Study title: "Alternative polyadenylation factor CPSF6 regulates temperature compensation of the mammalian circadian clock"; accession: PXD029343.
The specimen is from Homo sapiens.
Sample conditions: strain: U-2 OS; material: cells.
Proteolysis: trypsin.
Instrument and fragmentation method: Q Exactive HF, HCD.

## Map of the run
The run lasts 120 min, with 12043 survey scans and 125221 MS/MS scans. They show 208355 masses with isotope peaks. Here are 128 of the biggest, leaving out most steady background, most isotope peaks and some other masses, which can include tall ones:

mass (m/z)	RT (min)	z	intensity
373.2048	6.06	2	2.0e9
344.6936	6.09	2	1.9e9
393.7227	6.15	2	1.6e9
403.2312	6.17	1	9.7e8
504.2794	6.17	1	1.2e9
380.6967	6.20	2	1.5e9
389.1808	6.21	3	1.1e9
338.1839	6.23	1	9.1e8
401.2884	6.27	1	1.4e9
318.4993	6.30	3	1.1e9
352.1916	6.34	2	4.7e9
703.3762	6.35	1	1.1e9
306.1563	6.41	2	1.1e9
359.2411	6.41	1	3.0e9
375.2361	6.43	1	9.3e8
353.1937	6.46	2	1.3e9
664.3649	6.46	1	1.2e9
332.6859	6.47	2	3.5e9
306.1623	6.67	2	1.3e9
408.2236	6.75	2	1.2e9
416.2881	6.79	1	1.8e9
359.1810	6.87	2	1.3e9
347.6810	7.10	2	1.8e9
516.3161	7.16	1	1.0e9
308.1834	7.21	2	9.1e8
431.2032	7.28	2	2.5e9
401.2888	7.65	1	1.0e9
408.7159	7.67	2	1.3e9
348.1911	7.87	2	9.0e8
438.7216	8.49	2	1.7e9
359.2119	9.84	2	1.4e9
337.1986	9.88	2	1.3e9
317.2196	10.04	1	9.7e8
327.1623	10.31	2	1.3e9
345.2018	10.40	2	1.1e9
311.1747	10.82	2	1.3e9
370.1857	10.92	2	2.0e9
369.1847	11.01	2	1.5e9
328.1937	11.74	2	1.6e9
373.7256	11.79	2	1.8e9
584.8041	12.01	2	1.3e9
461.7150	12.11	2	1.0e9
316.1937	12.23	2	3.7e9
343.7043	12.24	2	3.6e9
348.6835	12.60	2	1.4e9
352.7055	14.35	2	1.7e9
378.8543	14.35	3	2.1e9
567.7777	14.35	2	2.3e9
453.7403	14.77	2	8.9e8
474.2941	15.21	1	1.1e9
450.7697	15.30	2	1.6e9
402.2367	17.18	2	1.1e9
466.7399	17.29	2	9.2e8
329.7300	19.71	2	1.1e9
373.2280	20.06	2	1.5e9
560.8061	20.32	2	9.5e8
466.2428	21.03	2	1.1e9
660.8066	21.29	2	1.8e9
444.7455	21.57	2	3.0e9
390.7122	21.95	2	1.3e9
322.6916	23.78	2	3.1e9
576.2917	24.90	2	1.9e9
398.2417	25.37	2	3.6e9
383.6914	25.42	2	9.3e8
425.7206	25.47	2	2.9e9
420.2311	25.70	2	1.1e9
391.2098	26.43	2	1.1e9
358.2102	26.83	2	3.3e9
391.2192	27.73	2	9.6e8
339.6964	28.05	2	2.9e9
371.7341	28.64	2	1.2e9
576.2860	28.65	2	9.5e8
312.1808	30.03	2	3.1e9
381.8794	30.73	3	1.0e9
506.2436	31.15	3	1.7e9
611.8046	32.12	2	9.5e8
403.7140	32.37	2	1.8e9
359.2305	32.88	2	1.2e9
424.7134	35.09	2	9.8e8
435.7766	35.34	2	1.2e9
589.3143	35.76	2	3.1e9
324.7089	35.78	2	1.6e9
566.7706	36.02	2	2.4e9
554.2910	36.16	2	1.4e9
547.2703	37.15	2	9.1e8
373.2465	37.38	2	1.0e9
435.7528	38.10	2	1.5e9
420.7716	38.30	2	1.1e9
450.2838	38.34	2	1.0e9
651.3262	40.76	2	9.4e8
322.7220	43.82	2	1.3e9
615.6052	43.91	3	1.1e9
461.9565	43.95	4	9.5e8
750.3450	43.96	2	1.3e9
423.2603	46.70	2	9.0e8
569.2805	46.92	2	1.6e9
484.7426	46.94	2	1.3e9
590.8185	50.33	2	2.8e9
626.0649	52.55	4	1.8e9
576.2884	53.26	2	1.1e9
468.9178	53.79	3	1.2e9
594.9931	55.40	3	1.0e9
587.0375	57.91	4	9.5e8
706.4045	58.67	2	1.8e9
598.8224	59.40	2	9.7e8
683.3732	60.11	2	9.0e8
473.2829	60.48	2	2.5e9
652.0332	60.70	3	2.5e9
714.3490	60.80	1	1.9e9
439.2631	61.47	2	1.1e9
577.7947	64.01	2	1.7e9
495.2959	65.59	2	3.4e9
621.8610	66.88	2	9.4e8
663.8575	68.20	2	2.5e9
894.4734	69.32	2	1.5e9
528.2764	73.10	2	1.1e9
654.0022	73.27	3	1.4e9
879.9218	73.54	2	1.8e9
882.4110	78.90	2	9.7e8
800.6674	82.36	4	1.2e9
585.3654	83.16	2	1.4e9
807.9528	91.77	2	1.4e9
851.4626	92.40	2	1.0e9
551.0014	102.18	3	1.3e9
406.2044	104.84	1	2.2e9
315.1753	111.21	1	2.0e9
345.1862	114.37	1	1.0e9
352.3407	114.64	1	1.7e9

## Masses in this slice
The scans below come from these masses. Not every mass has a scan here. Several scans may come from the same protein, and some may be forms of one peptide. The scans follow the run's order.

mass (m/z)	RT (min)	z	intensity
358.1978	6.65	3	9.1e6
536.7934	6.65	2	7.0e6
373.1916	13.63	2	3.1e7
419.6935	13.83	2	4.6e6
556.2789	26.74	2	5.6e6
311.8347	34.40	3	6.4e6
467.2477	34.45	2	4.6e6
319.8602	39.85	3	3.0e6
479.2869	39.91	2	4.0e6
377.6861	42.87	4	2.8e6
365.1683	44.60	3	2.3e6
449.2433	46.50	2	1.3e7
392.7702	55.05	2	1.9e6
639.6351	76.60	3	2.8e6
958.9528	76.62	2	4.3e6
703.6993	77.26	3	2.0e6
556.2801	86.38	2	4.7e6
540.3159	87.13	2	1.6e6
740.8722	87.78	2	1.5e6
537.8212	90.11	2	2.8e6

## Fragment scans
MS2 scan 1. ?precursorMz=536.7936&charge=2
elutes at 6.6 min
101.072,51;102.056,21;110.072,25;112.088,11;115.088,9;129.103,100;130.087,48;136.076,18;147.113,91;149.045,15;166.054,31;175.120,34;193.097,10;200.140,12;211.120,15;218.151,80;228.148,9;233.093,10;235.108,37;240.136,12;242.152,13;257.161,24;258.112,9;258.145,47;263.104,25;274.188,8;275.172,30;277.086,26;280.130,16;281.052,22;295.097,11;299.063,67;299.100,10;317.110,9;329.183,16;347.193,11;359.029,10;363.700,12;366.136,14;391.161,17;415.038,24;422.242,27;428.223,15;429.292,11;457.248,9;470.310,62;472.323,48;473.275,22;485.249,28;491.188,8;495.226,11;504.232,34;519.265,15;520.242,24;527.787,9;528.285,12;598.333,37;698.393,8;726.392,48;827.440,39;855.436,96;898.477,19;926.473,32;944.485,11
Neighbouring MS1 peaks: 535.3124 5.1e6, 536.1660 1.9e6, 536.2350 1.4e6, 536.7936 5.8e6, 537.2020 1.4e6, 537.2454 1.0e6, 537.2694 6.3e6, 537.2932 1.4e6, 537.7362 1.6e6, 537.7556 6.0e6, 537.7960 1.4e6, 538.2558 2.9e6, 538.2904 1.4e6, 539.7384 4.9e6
Annotated peaks: 101.07 -> immonium Q | 102.06 -> immonium E | 112.09 -> immonium R-NH3 | 129.10 -> y1-H2O | 130.09 -> y1-NH3 | 147.11 -> y1 | 200.14 -> y2-H2O | 211.12 -> b2-NH3 | 218.15 -> y2 | 228.15 -> b2 | 329.18 -> y3-H2O | 347.19 -> y3 | 363.70 -> b6²⁺ | 428.22 -> b7²⁺ | 485.25 -> b4 | 527.79 -> prec-H2O²⁺ | 528.29 -> prec-NH3²⁺ | 598.33 -> b5 | 698.39 -> a6 | 726.39 -> b6 | 827.44 -> a7 | 855.44 -> b7 | 898.48 -> a8 | 926.47 -> b8
Sequence: ARQELQEAK, 99%
Protein: Nuclear mitotic apparatus protein 1 (NUMA1, Q14980)

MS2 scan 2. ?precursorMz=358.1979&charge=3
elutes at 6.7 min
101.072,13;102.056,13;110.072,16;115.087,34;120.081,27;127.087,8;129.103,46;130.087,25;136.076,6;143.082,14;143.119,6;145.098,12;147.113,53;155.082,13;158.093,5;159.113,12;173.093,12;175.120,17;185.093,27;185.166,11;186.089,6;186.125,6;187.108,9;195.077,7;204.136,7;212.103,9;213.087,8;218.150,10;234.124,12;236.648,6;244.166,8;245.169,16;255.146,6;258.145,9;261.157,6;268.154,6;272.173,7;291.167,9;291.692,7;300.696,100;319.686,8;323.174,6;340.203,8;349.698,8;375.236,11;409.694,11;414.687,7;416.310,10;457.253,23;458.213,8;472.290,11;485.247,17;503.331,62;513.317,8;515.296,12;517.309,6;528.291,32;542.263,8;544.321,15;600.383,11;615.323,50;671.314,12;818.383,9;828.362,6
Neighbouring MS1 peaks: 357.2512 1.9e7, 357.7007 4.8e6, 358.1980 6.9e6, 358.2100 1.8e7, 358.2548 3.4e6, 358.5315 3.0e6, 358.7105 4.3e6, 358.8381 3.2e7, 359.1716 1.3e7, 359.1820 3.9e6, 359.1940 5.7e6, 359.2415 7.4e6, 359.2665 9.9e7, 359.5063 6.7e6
Same neutral mass as scan 1, at another charge and at about the same time. Shared peaks include that scan's b4, y1 and y2.
Annotated peaks: 101.07 -> immonium Q | 102.06 -> immonium E | 129.10 -> y1-H2O | 130.09 -> y1-NH3 | 147.11 -> y1 | 218.15 -> y2 | 234.12 -> b4-H2O²⁺ | 457.25 -> a4 | 485.25 -> b4
Sequence: ARQELQEAK, 90%
Protein: Nuclear mitotic apparatus protein 1 (NUMA1, Q14980)

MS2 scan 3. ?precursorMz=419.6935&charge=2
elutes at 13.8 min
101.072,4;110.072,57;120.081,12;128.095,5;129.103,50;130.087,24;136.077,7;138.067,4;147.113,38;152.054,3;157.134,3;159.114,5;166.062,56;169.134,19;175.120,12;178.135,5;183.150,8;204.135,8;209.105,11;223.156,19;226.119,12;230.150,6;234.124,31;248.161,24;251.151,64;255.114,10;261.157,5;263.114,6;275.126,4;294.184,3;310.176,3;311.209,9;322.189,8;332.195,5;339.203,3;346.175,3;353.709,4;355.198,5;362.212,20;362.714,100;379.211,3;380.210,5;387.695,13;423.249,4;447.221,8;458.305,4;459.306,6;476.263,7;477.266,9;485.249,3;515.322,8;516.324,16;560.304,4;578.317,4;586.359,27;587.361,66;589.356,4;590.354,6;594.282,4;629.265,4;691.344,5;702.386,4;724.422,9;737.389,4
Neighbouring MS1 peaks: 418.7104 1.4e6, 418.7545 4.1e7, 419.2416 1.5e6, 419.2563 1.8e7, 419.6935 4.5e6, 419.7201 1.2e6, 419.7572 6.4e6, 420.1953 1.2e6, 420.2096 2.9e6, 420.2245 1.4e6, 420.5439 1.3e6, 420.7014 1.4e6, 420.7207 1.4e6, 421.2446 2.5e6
Annotated peaks: 120.08 -> immonium F | 129.10 -> y1-H2O | 130.09 -> y1-NH3 | 147.11 -> y1 | 261.16 -> y2 | 332.20 -> y3 | 346.18 -> y6²⁺ | 387.70 -> prec-CH4SO²⁺ | 447.22 -> y4 | 691.34 -> y6
Sequence: M(+15.99)PFDANK, 90%
Protein: Beta-catenin-like protein 1 (CTNNBL1, Q8WYA6)
Probable second peptide in the scan: IHAGPITK, 2+, precursor 418.75. Ions: 248.16 -> y2 | 251.15 -> b2 | 322.19 -> b3 | 379.21 -> b4 | 476.26 -> b5 | 515.32 -> y5 | 586.36 -> y6

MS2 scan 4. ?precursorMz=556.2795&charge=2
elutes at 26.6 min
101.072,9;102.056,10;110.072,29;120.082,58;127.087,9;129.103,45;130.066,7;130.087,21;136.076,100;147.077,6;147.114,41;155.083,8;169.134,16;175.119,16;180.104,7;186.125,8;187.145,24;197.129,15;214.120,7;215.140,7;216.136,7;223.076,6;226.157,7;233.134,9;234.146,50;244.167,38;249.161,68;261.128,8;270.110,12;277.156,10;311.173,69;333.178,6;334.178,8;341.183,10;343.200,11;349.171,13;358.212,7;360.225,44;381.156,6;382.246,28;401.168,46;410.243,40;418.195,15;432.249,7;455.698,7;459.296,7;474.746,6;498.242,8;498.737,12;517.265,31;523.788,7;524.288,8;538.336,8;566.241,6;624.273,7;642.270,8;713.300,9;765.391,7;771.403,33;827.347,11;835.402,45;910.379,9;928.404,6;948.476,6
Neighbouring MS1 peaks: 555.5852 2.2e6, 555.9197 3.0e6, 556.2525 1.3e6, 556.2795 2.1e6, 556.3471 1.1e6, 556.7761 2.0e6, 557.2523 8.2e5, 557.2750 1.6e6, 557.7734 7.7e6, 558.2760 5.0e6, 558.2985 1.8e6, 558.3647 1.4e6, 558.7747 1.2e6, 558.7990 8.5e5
Annotated peaks: 101.07 -> immonium Q | 129.10 -> y1-H2O | 130.09 -> y1-NH3 | 136.08 -> immonium Y | 147.11 -> y1 | 249.16 -> a2 | 277.16 -> b2 | 333.18 -> y3 | 334.18 -> b3 | 432.25 -> y4 | 474.75 -> y9²⁺ | 771.40 -> y8-CH4SO | 835.40 -> y8
Sequence: YLGAM(+15.99)QVADK, 99%
Protein: Beta-catenin-like protein 1 (CTNNBL1, Q8WYA6)

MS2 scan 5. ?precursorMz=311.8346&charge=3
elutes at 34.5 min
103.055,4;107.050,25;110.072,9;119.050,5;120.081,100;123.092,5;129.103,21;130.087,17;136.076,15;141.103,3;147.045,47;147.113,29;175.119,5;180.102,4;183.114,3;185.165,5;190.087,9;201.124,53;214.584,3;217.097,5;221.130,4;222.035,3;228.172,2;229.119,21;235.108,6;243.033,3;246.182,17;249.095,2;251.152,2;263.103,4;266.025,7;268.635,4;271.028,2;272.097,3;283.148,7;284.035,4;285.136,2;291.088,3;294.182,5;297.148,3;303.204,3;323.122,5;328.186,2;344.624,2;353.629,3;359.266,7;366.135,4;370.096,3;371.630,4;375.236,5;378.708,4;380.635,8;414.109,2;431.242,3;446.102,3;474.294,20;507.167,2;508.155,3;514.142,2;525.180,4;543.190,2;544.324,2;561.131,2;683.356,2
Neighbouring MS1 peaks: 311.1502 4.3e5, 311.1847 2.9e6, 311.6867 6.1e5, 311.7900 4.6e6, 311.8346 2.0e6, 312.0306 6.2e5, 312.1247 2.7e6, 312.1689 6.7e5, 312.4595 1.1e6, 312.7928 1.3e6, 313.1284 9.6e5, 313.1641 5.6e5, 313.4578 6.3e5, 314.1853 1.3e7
Annotated peaks: 110.07 -> immonium H | 120.08 -> immonium F | 129.10 -> y1-H2O | 130.09 -> y1-NH3 | 147.11 -> y1 | 294.18 -> y2 | 328.19 -> y5-H2O²⁺ | 431.24 -> y3 | 544.32 -> y4
Sequence: LM(+15.99)ELHFK, 90%
Protein: Beta-catenin-like protein 1 (CTNNBL1, Q8WYA6)

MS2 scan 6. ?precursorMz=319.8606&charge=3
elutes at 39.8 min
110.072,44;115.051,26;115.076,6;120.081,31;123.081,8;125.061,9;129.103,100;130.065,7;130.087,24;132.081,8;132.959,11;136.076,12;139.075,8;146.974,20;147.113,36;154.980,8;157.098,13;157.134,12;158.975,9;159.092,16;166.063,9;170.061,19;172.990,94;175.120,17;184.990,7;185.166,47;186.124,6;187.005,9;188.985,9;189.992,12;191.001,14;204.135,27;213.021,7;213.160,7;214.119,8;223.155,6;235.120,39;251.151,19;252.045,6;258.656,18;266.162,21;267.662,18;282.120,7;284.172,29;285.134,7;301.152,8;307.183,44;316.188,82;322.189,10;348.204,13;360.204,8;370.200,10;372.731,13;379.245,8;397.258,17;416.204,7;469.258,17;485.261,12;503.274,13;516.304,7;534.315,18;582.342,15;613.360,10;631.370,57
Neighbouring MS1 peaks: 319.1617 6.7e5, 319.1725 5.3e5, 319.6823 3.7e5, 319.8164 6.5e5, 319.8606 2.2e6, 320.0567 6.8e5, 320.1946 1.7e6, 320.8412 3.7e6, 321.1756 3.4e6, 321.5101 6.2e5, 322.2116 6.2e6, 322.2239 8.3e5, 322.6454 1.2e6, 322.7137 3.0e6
Annotated peaks: 129.10 -> y1-H2O | 130.09 -> y1-NH3 | 147.11 -> y1 | 186.12 -> a2 | 214.12 -> b2 | 307.18 -> y5-H2O²⁺ | 316.19 -> y5²⁺ | 372.73 -> y6²⁺ | 485.26 -> int(LELE) | 613.36 -> y5-H2O | 631.37 -> y5
Sequence: NVLELEIK, 85%
Protein: Transcription initiation factor TFIID subunit 2 (TAF2, Q6P1X5)

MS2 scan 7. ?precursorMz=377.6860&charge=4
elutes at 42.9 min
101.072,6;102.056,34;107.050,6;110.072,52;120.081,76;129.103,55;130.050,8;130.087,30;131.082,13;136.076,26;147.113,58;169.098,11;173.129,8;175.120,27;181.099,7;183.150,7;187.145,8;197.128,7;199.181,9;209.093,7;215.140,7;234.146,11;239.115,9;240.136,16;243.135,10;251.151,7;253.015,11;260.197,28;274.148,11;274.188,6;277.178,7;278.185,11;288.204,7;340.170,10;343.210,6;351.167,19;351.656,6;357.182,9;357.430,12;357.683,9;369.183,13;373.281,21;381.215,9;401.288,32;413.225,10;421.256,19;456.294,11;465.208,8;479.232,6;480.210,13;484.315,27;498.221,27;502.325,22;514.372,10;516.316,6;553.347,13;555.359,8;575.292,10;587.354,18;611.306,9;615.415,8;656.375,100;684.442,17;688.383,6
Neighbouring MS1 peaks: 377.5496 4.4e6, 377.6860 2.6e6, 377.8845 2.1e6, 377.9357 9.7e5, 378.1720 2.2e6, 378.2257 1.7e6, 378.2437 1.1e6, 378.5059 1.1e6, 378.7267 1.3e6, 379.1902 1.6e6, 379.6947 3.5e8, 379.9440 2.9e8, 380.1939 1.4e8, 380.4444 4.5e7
Annotated peaks: 101.07 -> a1 | 110.07 -> immonium H | 120.08 -> immonium F | 129.10 -> y1-H2O | 130.09 -> y1-NH3 | 136.08 -> immonium Y | 147.11 -> y1 | 209.09 -> b2-NH3 | 234.15 -> y2 | 381.22 -> y3 | 413.23 -> y7²⁺ | 575.29 -> y5 | 688.38 -> y6
Sequence: QPM(+15.99)FYHLGHFSK, 99%
Protein: Lysosomal acid glucosylceramidase (GBA1, P04062)

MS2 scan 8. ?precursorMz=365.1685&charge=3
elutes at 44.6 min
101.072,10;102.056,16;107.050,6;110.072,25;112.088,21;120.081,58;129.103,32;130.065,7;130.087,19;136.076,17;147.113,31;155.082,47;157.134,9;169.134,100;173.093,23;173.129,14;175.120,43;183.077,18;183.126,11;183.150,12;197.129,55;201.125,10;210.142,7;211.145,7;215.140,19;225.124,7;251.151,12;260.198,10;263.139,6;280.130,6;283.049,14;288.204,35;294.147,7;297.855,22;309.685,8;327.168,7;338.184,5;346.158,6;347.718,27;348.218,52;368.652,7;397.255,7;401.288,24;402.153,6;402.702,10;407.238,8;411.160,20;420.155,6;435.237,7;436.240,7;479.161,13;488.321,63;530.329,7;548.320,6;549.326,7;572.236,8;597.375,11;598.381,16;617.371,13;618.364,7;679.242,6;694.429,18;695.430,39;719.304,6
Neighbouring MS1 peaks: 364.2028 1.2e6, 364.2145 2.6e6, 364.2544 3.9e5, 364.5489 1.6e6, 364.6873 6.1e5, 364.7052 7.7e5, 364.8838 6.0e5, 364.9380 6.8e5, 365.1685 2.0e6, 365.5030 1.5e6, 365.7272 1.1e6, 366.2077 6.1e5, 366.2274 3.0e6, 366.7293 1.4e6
Annotated peaks: none made
Sequence: unassigned

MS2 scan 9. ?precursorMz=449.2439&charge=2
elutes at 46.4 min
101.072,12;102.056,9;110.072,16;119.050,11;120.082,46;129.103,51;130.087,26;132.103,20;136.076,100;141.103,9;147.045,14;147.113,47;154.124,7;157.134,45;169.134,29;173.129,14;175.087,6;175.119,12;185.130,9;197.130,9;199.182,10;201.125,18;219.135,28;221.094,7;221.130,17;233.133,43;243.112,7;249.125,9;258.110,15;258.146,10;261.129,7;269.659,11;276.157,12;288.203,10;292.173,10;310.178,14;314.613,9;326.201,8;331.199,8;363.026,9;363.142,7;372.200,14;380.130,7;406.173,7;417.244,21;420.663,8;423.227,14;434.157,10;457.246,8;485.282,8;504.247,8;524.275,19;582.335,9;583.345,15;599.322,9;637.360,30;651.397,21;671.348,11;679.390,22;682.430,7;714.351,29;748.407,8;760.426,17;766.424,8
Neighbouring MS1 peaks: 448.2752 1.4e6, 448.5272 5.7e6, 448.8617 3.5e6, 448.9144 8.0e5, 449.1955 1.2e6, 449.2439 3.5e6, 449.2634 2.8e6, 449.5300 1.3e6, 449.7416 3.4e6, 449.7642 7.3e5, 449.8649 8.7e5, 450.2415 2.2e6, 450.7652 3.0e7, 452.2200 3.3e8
Annotated peaks: 102.06 -> immonium E | 120.08 -> immonium F | 129.10 -> y1-H2O | 130.09 -> y1-NH3 | 147.11 -> y1 | 197.13 -> b2-CH4SO | 233.13 -> a2 | 258.15 -> y2-H2O | 261.13 -> b2 | 276.16 -> y2 | 310.18 -> y5-H2O²⁺ | 417.24 -> prec-CH4SO²⁺ | 423.23 -> y3 | 457.25 -> b4-H2O | 524.28 -> y4 | 637.36 -> y5
Sequence: M(+15.99)ILTFEK, 99%
Protein: Beta-catenin-like protein 1 (CTNNBL1, Q8WYA6)

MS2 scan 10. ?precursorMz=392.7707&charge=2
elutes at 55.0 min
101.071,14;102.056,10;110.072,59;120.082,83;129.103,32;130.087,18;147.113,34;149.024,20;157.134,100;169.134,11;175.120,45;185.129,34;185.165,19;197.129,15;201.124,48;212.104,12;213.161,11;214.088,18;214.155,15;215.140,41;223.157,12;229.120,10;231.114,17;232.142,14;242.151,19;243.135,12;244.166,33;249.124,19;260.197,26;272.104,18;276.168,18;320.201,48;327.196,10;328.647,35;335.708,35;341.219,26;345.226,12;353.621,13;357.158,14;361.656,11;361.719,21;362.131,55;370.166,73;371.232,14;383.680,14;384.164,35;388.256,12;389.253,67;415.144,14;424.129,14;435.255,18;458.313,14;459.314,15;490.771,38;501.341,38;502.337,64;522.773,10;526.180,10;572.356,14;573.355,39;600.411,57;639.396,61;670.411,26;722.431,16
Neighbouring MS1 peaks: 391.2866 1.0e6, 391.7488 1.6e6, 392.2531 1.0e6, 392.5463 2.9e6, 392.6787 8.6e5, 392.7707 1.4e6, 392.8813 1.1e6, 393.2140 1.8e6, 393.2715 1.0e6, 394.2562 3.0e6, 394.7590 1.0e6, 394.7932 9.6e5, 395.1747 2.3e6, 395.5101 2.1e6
Annotated peaks: 101.07 -> immonium Q | 129.10 -> y1-H2O | 130.09 -> y1-NH3 | 147.11 -> y1 | 157.13 -> a2 | 185.13 -> b2 | 260.20 -> y2 | 371.23 -> y3-NH3 | 388.26 -> y3 | 501.34 -> y4 | 600.41 -> y5
Sequence: ALVLQLK, 75%; VLAIQLK, 20%
More than one sequence is compatible with the scan.
Protein: Phosphorylase b kinase regulatory subunit alpha, skeletal muscle isoform (PHKA1, P46020), if the peptide is right

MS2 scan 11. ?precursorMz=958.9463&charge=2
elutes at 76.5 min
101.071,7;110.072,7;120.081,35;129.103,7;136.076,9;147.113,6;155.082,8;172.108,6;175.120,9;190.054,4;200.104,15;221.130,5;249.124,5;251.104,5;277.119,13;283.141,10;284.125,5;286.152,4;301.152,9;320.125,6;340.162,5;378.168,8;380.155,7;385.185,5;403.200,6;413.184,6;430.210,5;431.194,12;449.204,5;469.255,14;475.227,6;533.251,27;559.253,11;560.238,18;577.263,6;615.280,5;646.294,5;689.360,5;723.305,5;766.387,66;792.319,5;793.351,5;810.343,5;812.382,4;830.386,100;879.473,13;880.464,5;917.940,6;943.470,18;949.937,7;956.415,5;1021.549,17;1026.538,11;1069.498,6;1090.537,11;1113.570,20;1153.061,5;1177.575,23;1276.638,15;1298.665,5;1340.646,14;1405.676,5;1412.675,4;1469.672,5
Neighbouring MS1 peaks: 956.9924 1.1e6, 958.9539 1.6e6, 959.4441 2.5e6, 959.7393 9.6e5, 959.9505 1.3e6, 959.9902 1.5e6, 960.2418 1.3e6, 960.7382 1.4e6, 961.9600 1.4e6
Annotated peaks: 101.07 -> a1 | 120.08 -> immonium F | 136.08 -> immonium Y | 172.11 -> a2 | 175.12 -> y1 | 200.10 -> b2 | 221.13 -> int(TF-CO) | 249.12 -> int(TF) | 251.10 -> int(YS) | 277.12 -> int(FE) | 283.14 -> b3-H2O | 284.13 -> b3-NH3 | 301.15 -> b3 | 378.17 -> int(TFE) | 430.21 -> b4-H2O | 431.19 -> b4-NH3 | 449.20 -> int(ATFE) | 469.26 -> y5-CH4SO | 533.25 -> y5 | 559.25 -> b5-H2O | 560.24 -> b5-NH3 | 577.26 -> b5 | 723.31 -> b6-NH3 | 766.39 -> y8-CH4SO | 812.38 -> y8-H2O | 830.39 -> y8 | 879.47 -> y9-CH4SO | 943.47 -> y9 | 949.94 -> prec-H2O²⁺ | 956.42 -> b8-H2O | 1026.54 -> y10-CH4SO | 1069.50 -> b9-H2O | 1090.54 -> y10 | 1113.57 -> y11-CH4SO | 1177.58 -> y11 | 1276.64 -> y12-CH4SO | 1340.65 -> y12 | 1405.68 -> y13-CH4SO | 1469.67 -> y13
Sequence: QATFEYSFIPAEPM(+15.99)GGR, 98%
Protein: Translocon-associated protein subunit alpha (SSR1, P43307)

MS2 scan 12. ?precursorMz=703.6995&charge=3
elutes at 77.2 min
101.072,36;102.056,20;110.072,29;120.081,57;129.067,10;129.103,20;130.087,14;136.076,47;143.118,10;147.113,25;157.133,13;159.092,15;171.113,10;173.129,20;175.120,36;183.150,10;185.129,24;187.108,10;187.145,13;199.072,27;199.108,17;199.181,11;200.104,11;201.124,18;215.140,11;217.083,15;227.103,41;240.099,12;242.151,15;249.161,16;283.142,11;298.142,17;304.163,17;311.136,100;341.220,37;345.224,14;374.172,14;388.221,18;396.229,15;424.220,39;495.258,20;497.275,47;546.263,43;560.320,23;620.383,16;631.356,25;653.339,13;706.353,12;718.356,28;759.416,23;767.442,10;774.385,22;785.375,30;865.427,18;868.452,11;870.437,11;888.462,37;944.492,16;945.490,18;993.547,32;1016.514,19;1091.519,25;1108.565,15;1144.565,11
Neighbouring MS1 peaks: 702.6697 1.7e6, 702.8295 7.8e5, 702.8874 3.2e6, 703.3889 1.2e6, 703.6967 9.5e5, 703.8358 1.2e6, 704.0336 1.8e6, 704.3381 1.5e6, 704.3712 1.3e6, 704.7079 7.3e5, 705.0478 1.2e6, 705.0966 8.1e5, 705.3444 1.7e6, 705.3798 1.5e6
Annotated peaks: 101.07 -> immonium Q | 102.06 -> immonium E | 175.12 -> y1 | 283.14 -> a3 | 311.14 -> b3 | 345.22 -> y3 | 396.23 -> a4 | 424.22 -> b4 | 495.26 -> b5 | 560.32 -> y5 | 631.36 -> y6 | 706.35 -> b7-H2O | 759.42 -> y7 | 870.44 -> y8-H2O | 888.46 -> y8 | 1016.51 -> y9 | 1144.57 -> y10
Sequence: (-17.03)-QAQLAQTLQQQEQASQGLR, 99%
Protein: Nuclear mitotic apparatus protein 1 (NUMA1, Q14980)

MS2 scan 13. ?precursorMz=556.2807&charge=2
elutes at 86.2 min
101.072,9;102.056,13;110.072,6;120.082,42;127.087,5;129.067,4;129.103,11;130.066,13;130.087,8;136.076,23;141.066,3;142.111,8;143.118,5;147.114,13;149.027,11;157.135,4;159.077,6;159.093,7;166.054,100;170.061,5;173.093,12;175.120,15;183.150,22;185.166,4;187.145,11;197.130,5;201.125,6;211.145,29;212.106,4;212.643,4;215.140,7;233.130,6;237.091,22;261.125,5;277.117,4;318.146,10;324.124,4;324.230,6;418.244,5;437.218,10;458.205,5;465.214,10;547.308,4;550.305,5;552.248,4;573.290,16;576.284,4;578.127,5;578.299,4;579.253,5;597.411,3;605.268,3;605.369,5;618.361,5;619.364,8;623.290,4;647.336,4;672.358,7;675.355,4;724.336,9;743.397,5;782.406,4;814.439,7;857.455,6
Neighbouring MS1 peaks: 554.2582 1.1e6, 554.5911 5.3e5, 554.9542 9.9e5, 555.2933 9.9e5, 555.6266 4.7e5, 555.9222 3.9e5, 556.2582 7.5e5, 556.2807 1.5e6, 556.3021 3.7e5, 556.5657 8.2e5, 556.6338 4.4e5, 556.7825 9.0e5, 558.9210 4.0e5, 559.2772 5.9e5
Annotated peaks: 102.06 -> immonium E | 110.07 -> immonium H | 129.10 -> y1-H2O | 130.09 -> y1-NH3 | 147.11 -> y1 | 157.14 -> a2 | 418.24 -> y3 | 437.22 -> b4 | 605.27 -> b6-H2O | 623.29 -> b6 | 675.36 -> y6
Sequence: ALHDEGADRK, 65%
Protein: Homeobox protein Hox-A6 (HOXA6, P31267), if the peptide is right

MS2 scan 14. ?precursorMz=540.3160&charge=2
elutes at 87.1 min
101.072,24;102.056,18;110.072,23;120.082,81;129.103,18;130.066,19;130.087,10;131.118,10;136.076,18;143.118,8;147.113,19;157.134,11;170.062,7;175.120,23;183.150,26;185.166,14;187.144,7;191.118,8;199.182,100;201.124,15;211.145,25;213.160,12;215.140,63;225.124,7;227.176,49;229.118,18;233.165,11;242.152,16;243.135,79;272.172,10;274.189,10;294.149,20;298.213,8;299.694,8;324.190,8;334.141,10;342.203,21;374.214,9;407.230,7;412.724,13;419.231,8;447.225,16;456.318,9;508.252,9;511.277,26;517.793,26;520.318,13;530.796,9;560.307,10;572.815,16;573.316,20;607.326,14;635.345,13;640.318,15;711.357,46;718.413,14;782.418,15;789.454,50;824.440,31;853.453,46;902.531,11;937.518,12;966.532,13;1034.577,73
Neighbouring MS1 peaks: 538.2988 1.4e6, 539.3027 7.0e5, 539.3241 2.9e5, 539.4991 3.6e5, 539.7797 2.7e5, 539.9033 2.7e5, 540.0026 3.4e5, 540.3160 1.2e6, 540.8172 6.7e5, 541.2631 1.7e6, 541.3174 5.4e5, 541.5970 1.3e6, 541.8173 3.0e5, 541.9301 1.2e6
Annotated peaks: 120.08 -> immonium F | 129.10 -> y1-H2O | 130.09 -> y1-NH3 | 147.11 -> y1 | 199.18 -> a2 | 227.18 -> b2 | 294.15 -> y2 | 298.21 -> b3 | 334.14 -> int(AFD) | 342.20 -> int(DLL) | 374.21 -> int(LLM(+15.99)) | 407.23 -> y3 | 447.23 -> int(LAFD) | 456.32 -> y4-CH4SO | 520.32 -> y4 | 560.31 -> b5 | 635.35 -> y5 | 718.41 -> y6-CH4SO | 782.42 -> y6 | 789.45 -> y7-CH4SO | 853.45 -> y7 | 902.53 -> y8-CH4SO | 966.53 -> y8
Sequence: ILAFDLLM(+15.99)K, 99%
Protein: tRNA (32-2'-O)-methyltransferase regulator THADA (THADA, Q6YHU6)

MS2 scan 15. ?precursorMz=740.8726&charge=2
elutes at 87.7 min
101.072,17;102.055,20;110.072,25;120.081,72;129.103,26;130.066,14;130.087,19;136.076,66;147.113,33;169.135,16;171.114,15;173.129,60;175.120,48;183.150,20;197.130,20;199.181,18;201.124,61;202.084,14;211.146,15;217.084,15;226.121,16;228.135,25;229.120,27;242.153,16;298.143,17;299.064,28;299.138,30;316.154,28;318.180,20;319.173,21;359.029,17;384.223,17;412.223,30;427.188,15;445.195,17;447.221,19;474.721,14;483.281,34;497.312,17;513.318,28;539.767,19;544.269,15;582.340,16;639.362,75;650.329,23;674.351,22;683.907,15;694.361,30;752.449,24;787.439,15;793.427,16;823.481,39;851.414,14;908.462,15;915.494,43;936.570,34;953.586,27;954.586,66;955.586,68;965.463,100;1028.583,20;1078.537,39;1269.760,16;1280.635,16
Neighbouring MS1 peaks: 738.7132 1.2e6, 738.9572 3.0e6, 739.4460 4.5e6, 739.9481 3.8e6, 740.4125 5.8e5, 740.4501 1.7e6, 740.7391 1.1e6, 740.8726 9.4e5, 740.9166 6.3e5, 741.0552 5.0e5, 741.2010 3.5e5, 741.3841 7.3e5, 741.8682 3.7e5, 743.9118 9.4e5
Annotated peaks: 120.08 -> immonium F | 173.13 -> a2 | 175.12 -> y1 | 201.12 -> b2 | 298.14 -> b3-H2O | 316.15 -> b3 | 319.17 -> y3 | 474.72 -> y9-NH3²⁺ | 694.36 -> y6 | 793.43 -> y7 | 908.46 -> y8 | 965.46 -> y9 | 1078.54 -> y10 | 1280.64 -> y12
Sequence: SLDSLGDVFLDSGR, 99%
Protein: Nuclear mitotic apparatus protein 1 (NUMA1, Q14980)

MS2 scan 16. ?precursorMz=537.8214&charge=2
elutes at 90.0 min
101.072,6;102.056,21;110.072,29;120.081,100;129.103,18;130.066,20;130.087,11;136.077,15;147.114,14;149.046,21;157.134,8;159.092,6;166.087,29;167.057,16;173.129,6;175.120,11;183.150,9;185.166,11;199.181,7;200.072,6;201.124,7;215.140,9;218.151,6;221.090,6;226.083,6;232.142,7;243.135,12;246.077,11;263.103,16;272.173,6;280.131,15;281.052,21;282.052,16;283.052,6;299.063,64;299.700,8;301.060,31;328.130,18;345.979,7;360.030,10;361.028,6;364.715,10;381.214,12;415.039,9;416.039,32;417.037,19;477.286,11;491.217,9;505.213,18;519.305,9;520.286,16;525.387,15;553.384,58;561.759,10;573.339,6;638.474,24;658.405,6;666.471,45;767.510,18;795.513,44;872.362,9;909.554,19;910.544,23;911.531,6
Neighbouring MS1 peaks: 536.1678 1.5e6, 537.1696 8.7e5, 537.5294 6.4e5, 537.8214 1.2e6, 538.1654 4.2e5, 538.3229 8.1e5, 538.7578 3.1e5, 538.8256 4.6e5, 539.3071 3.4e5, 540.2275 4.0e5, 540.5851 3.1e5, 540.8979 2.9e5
Annotated peaks: 102.06 -> immonium E | 120.08 -> immonium F | 166.09 -> y1 | 263.10 -> y2-NH3 | 280.13 -> y2 | 525.39 -> a5 | 553.38 -> b5 | 638.47 -> a6 | 666.47 -> b6 | 795.51 -> b7 | 909.55 -> b8
Sequence: RILGLLENF, 98%
Protein: Beta-catenin-like protein 1 (CTNNBL1, Q8WYA6)

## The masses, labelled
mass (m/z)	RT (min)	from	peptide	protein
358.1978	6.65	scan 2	ARQELQEAK	NUMA1
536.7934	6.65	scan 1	ARQELQEAK	NUMA1
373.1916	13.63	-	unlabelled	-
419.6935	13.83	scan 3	M(+15.99)PFDANK	CTNNBL1
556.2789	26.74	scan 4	YLGAM(+15.99)QVADK	CTNNBL1
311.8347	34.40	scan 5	LM(+15.99)ELHFK	CTNNBL1
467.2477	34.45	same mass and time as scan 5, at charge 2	LM(+15.99)ELHFK	CTNNBL1
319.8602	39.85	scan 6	NVLELEIK	TAF2
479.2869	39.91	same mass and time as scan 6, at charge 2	NVLELEIK	TAF2
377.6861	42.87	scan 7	QPM(+15.99)FYHLGHFSK	GBA1
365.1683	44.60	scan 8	unlabelled	-
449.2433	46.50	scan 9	M(+15.99)ILTFEK	CTNNBL1
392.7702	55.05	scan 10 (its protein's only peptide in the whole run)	ALVLQLK (uncertain)	PHKA1, if the peptide is right (rests on one peptide)
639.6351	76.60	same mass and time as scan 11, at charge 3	QATFEYSFIPAEPM(+15.99)GGR	SSR1
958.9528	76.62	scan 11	QATFEYSFIPAEPM(+15.99)GGR	SSR1
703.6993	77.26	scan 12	(-17.03)-QAQLAQTLQQQEQASQGLR	NUMA1
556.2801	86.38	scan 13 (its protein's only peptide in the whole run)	ALHDEGADRK (uncertain)	HOXA6, if the peptide is right (rests on one peptide)
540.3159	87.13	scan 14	ILAFDLLM(+15.99)K	THADA
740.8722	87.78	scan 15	SLDSLGDVFLDSGR	NUMA1
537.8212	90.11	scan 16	RILGLLENF	CTNNBL1

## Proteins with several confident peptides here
- Scans 1, 2, 12 and 15: 3 peptides of Nuclear mitotic apparatus protein 1 (NUMA1, Q14980). These scans cover residues 532-550, 845-853 and 1789-1802 of its 2115 residues.
- Scans 3, 4, 5, 9 and 16: 5 peptides of Beta-catenin-like protein 1 (CTNNBL1, Q8WYA6). These scans cover residues 85-91, 253-259, 441-457 and 555-563 of its 563 residues.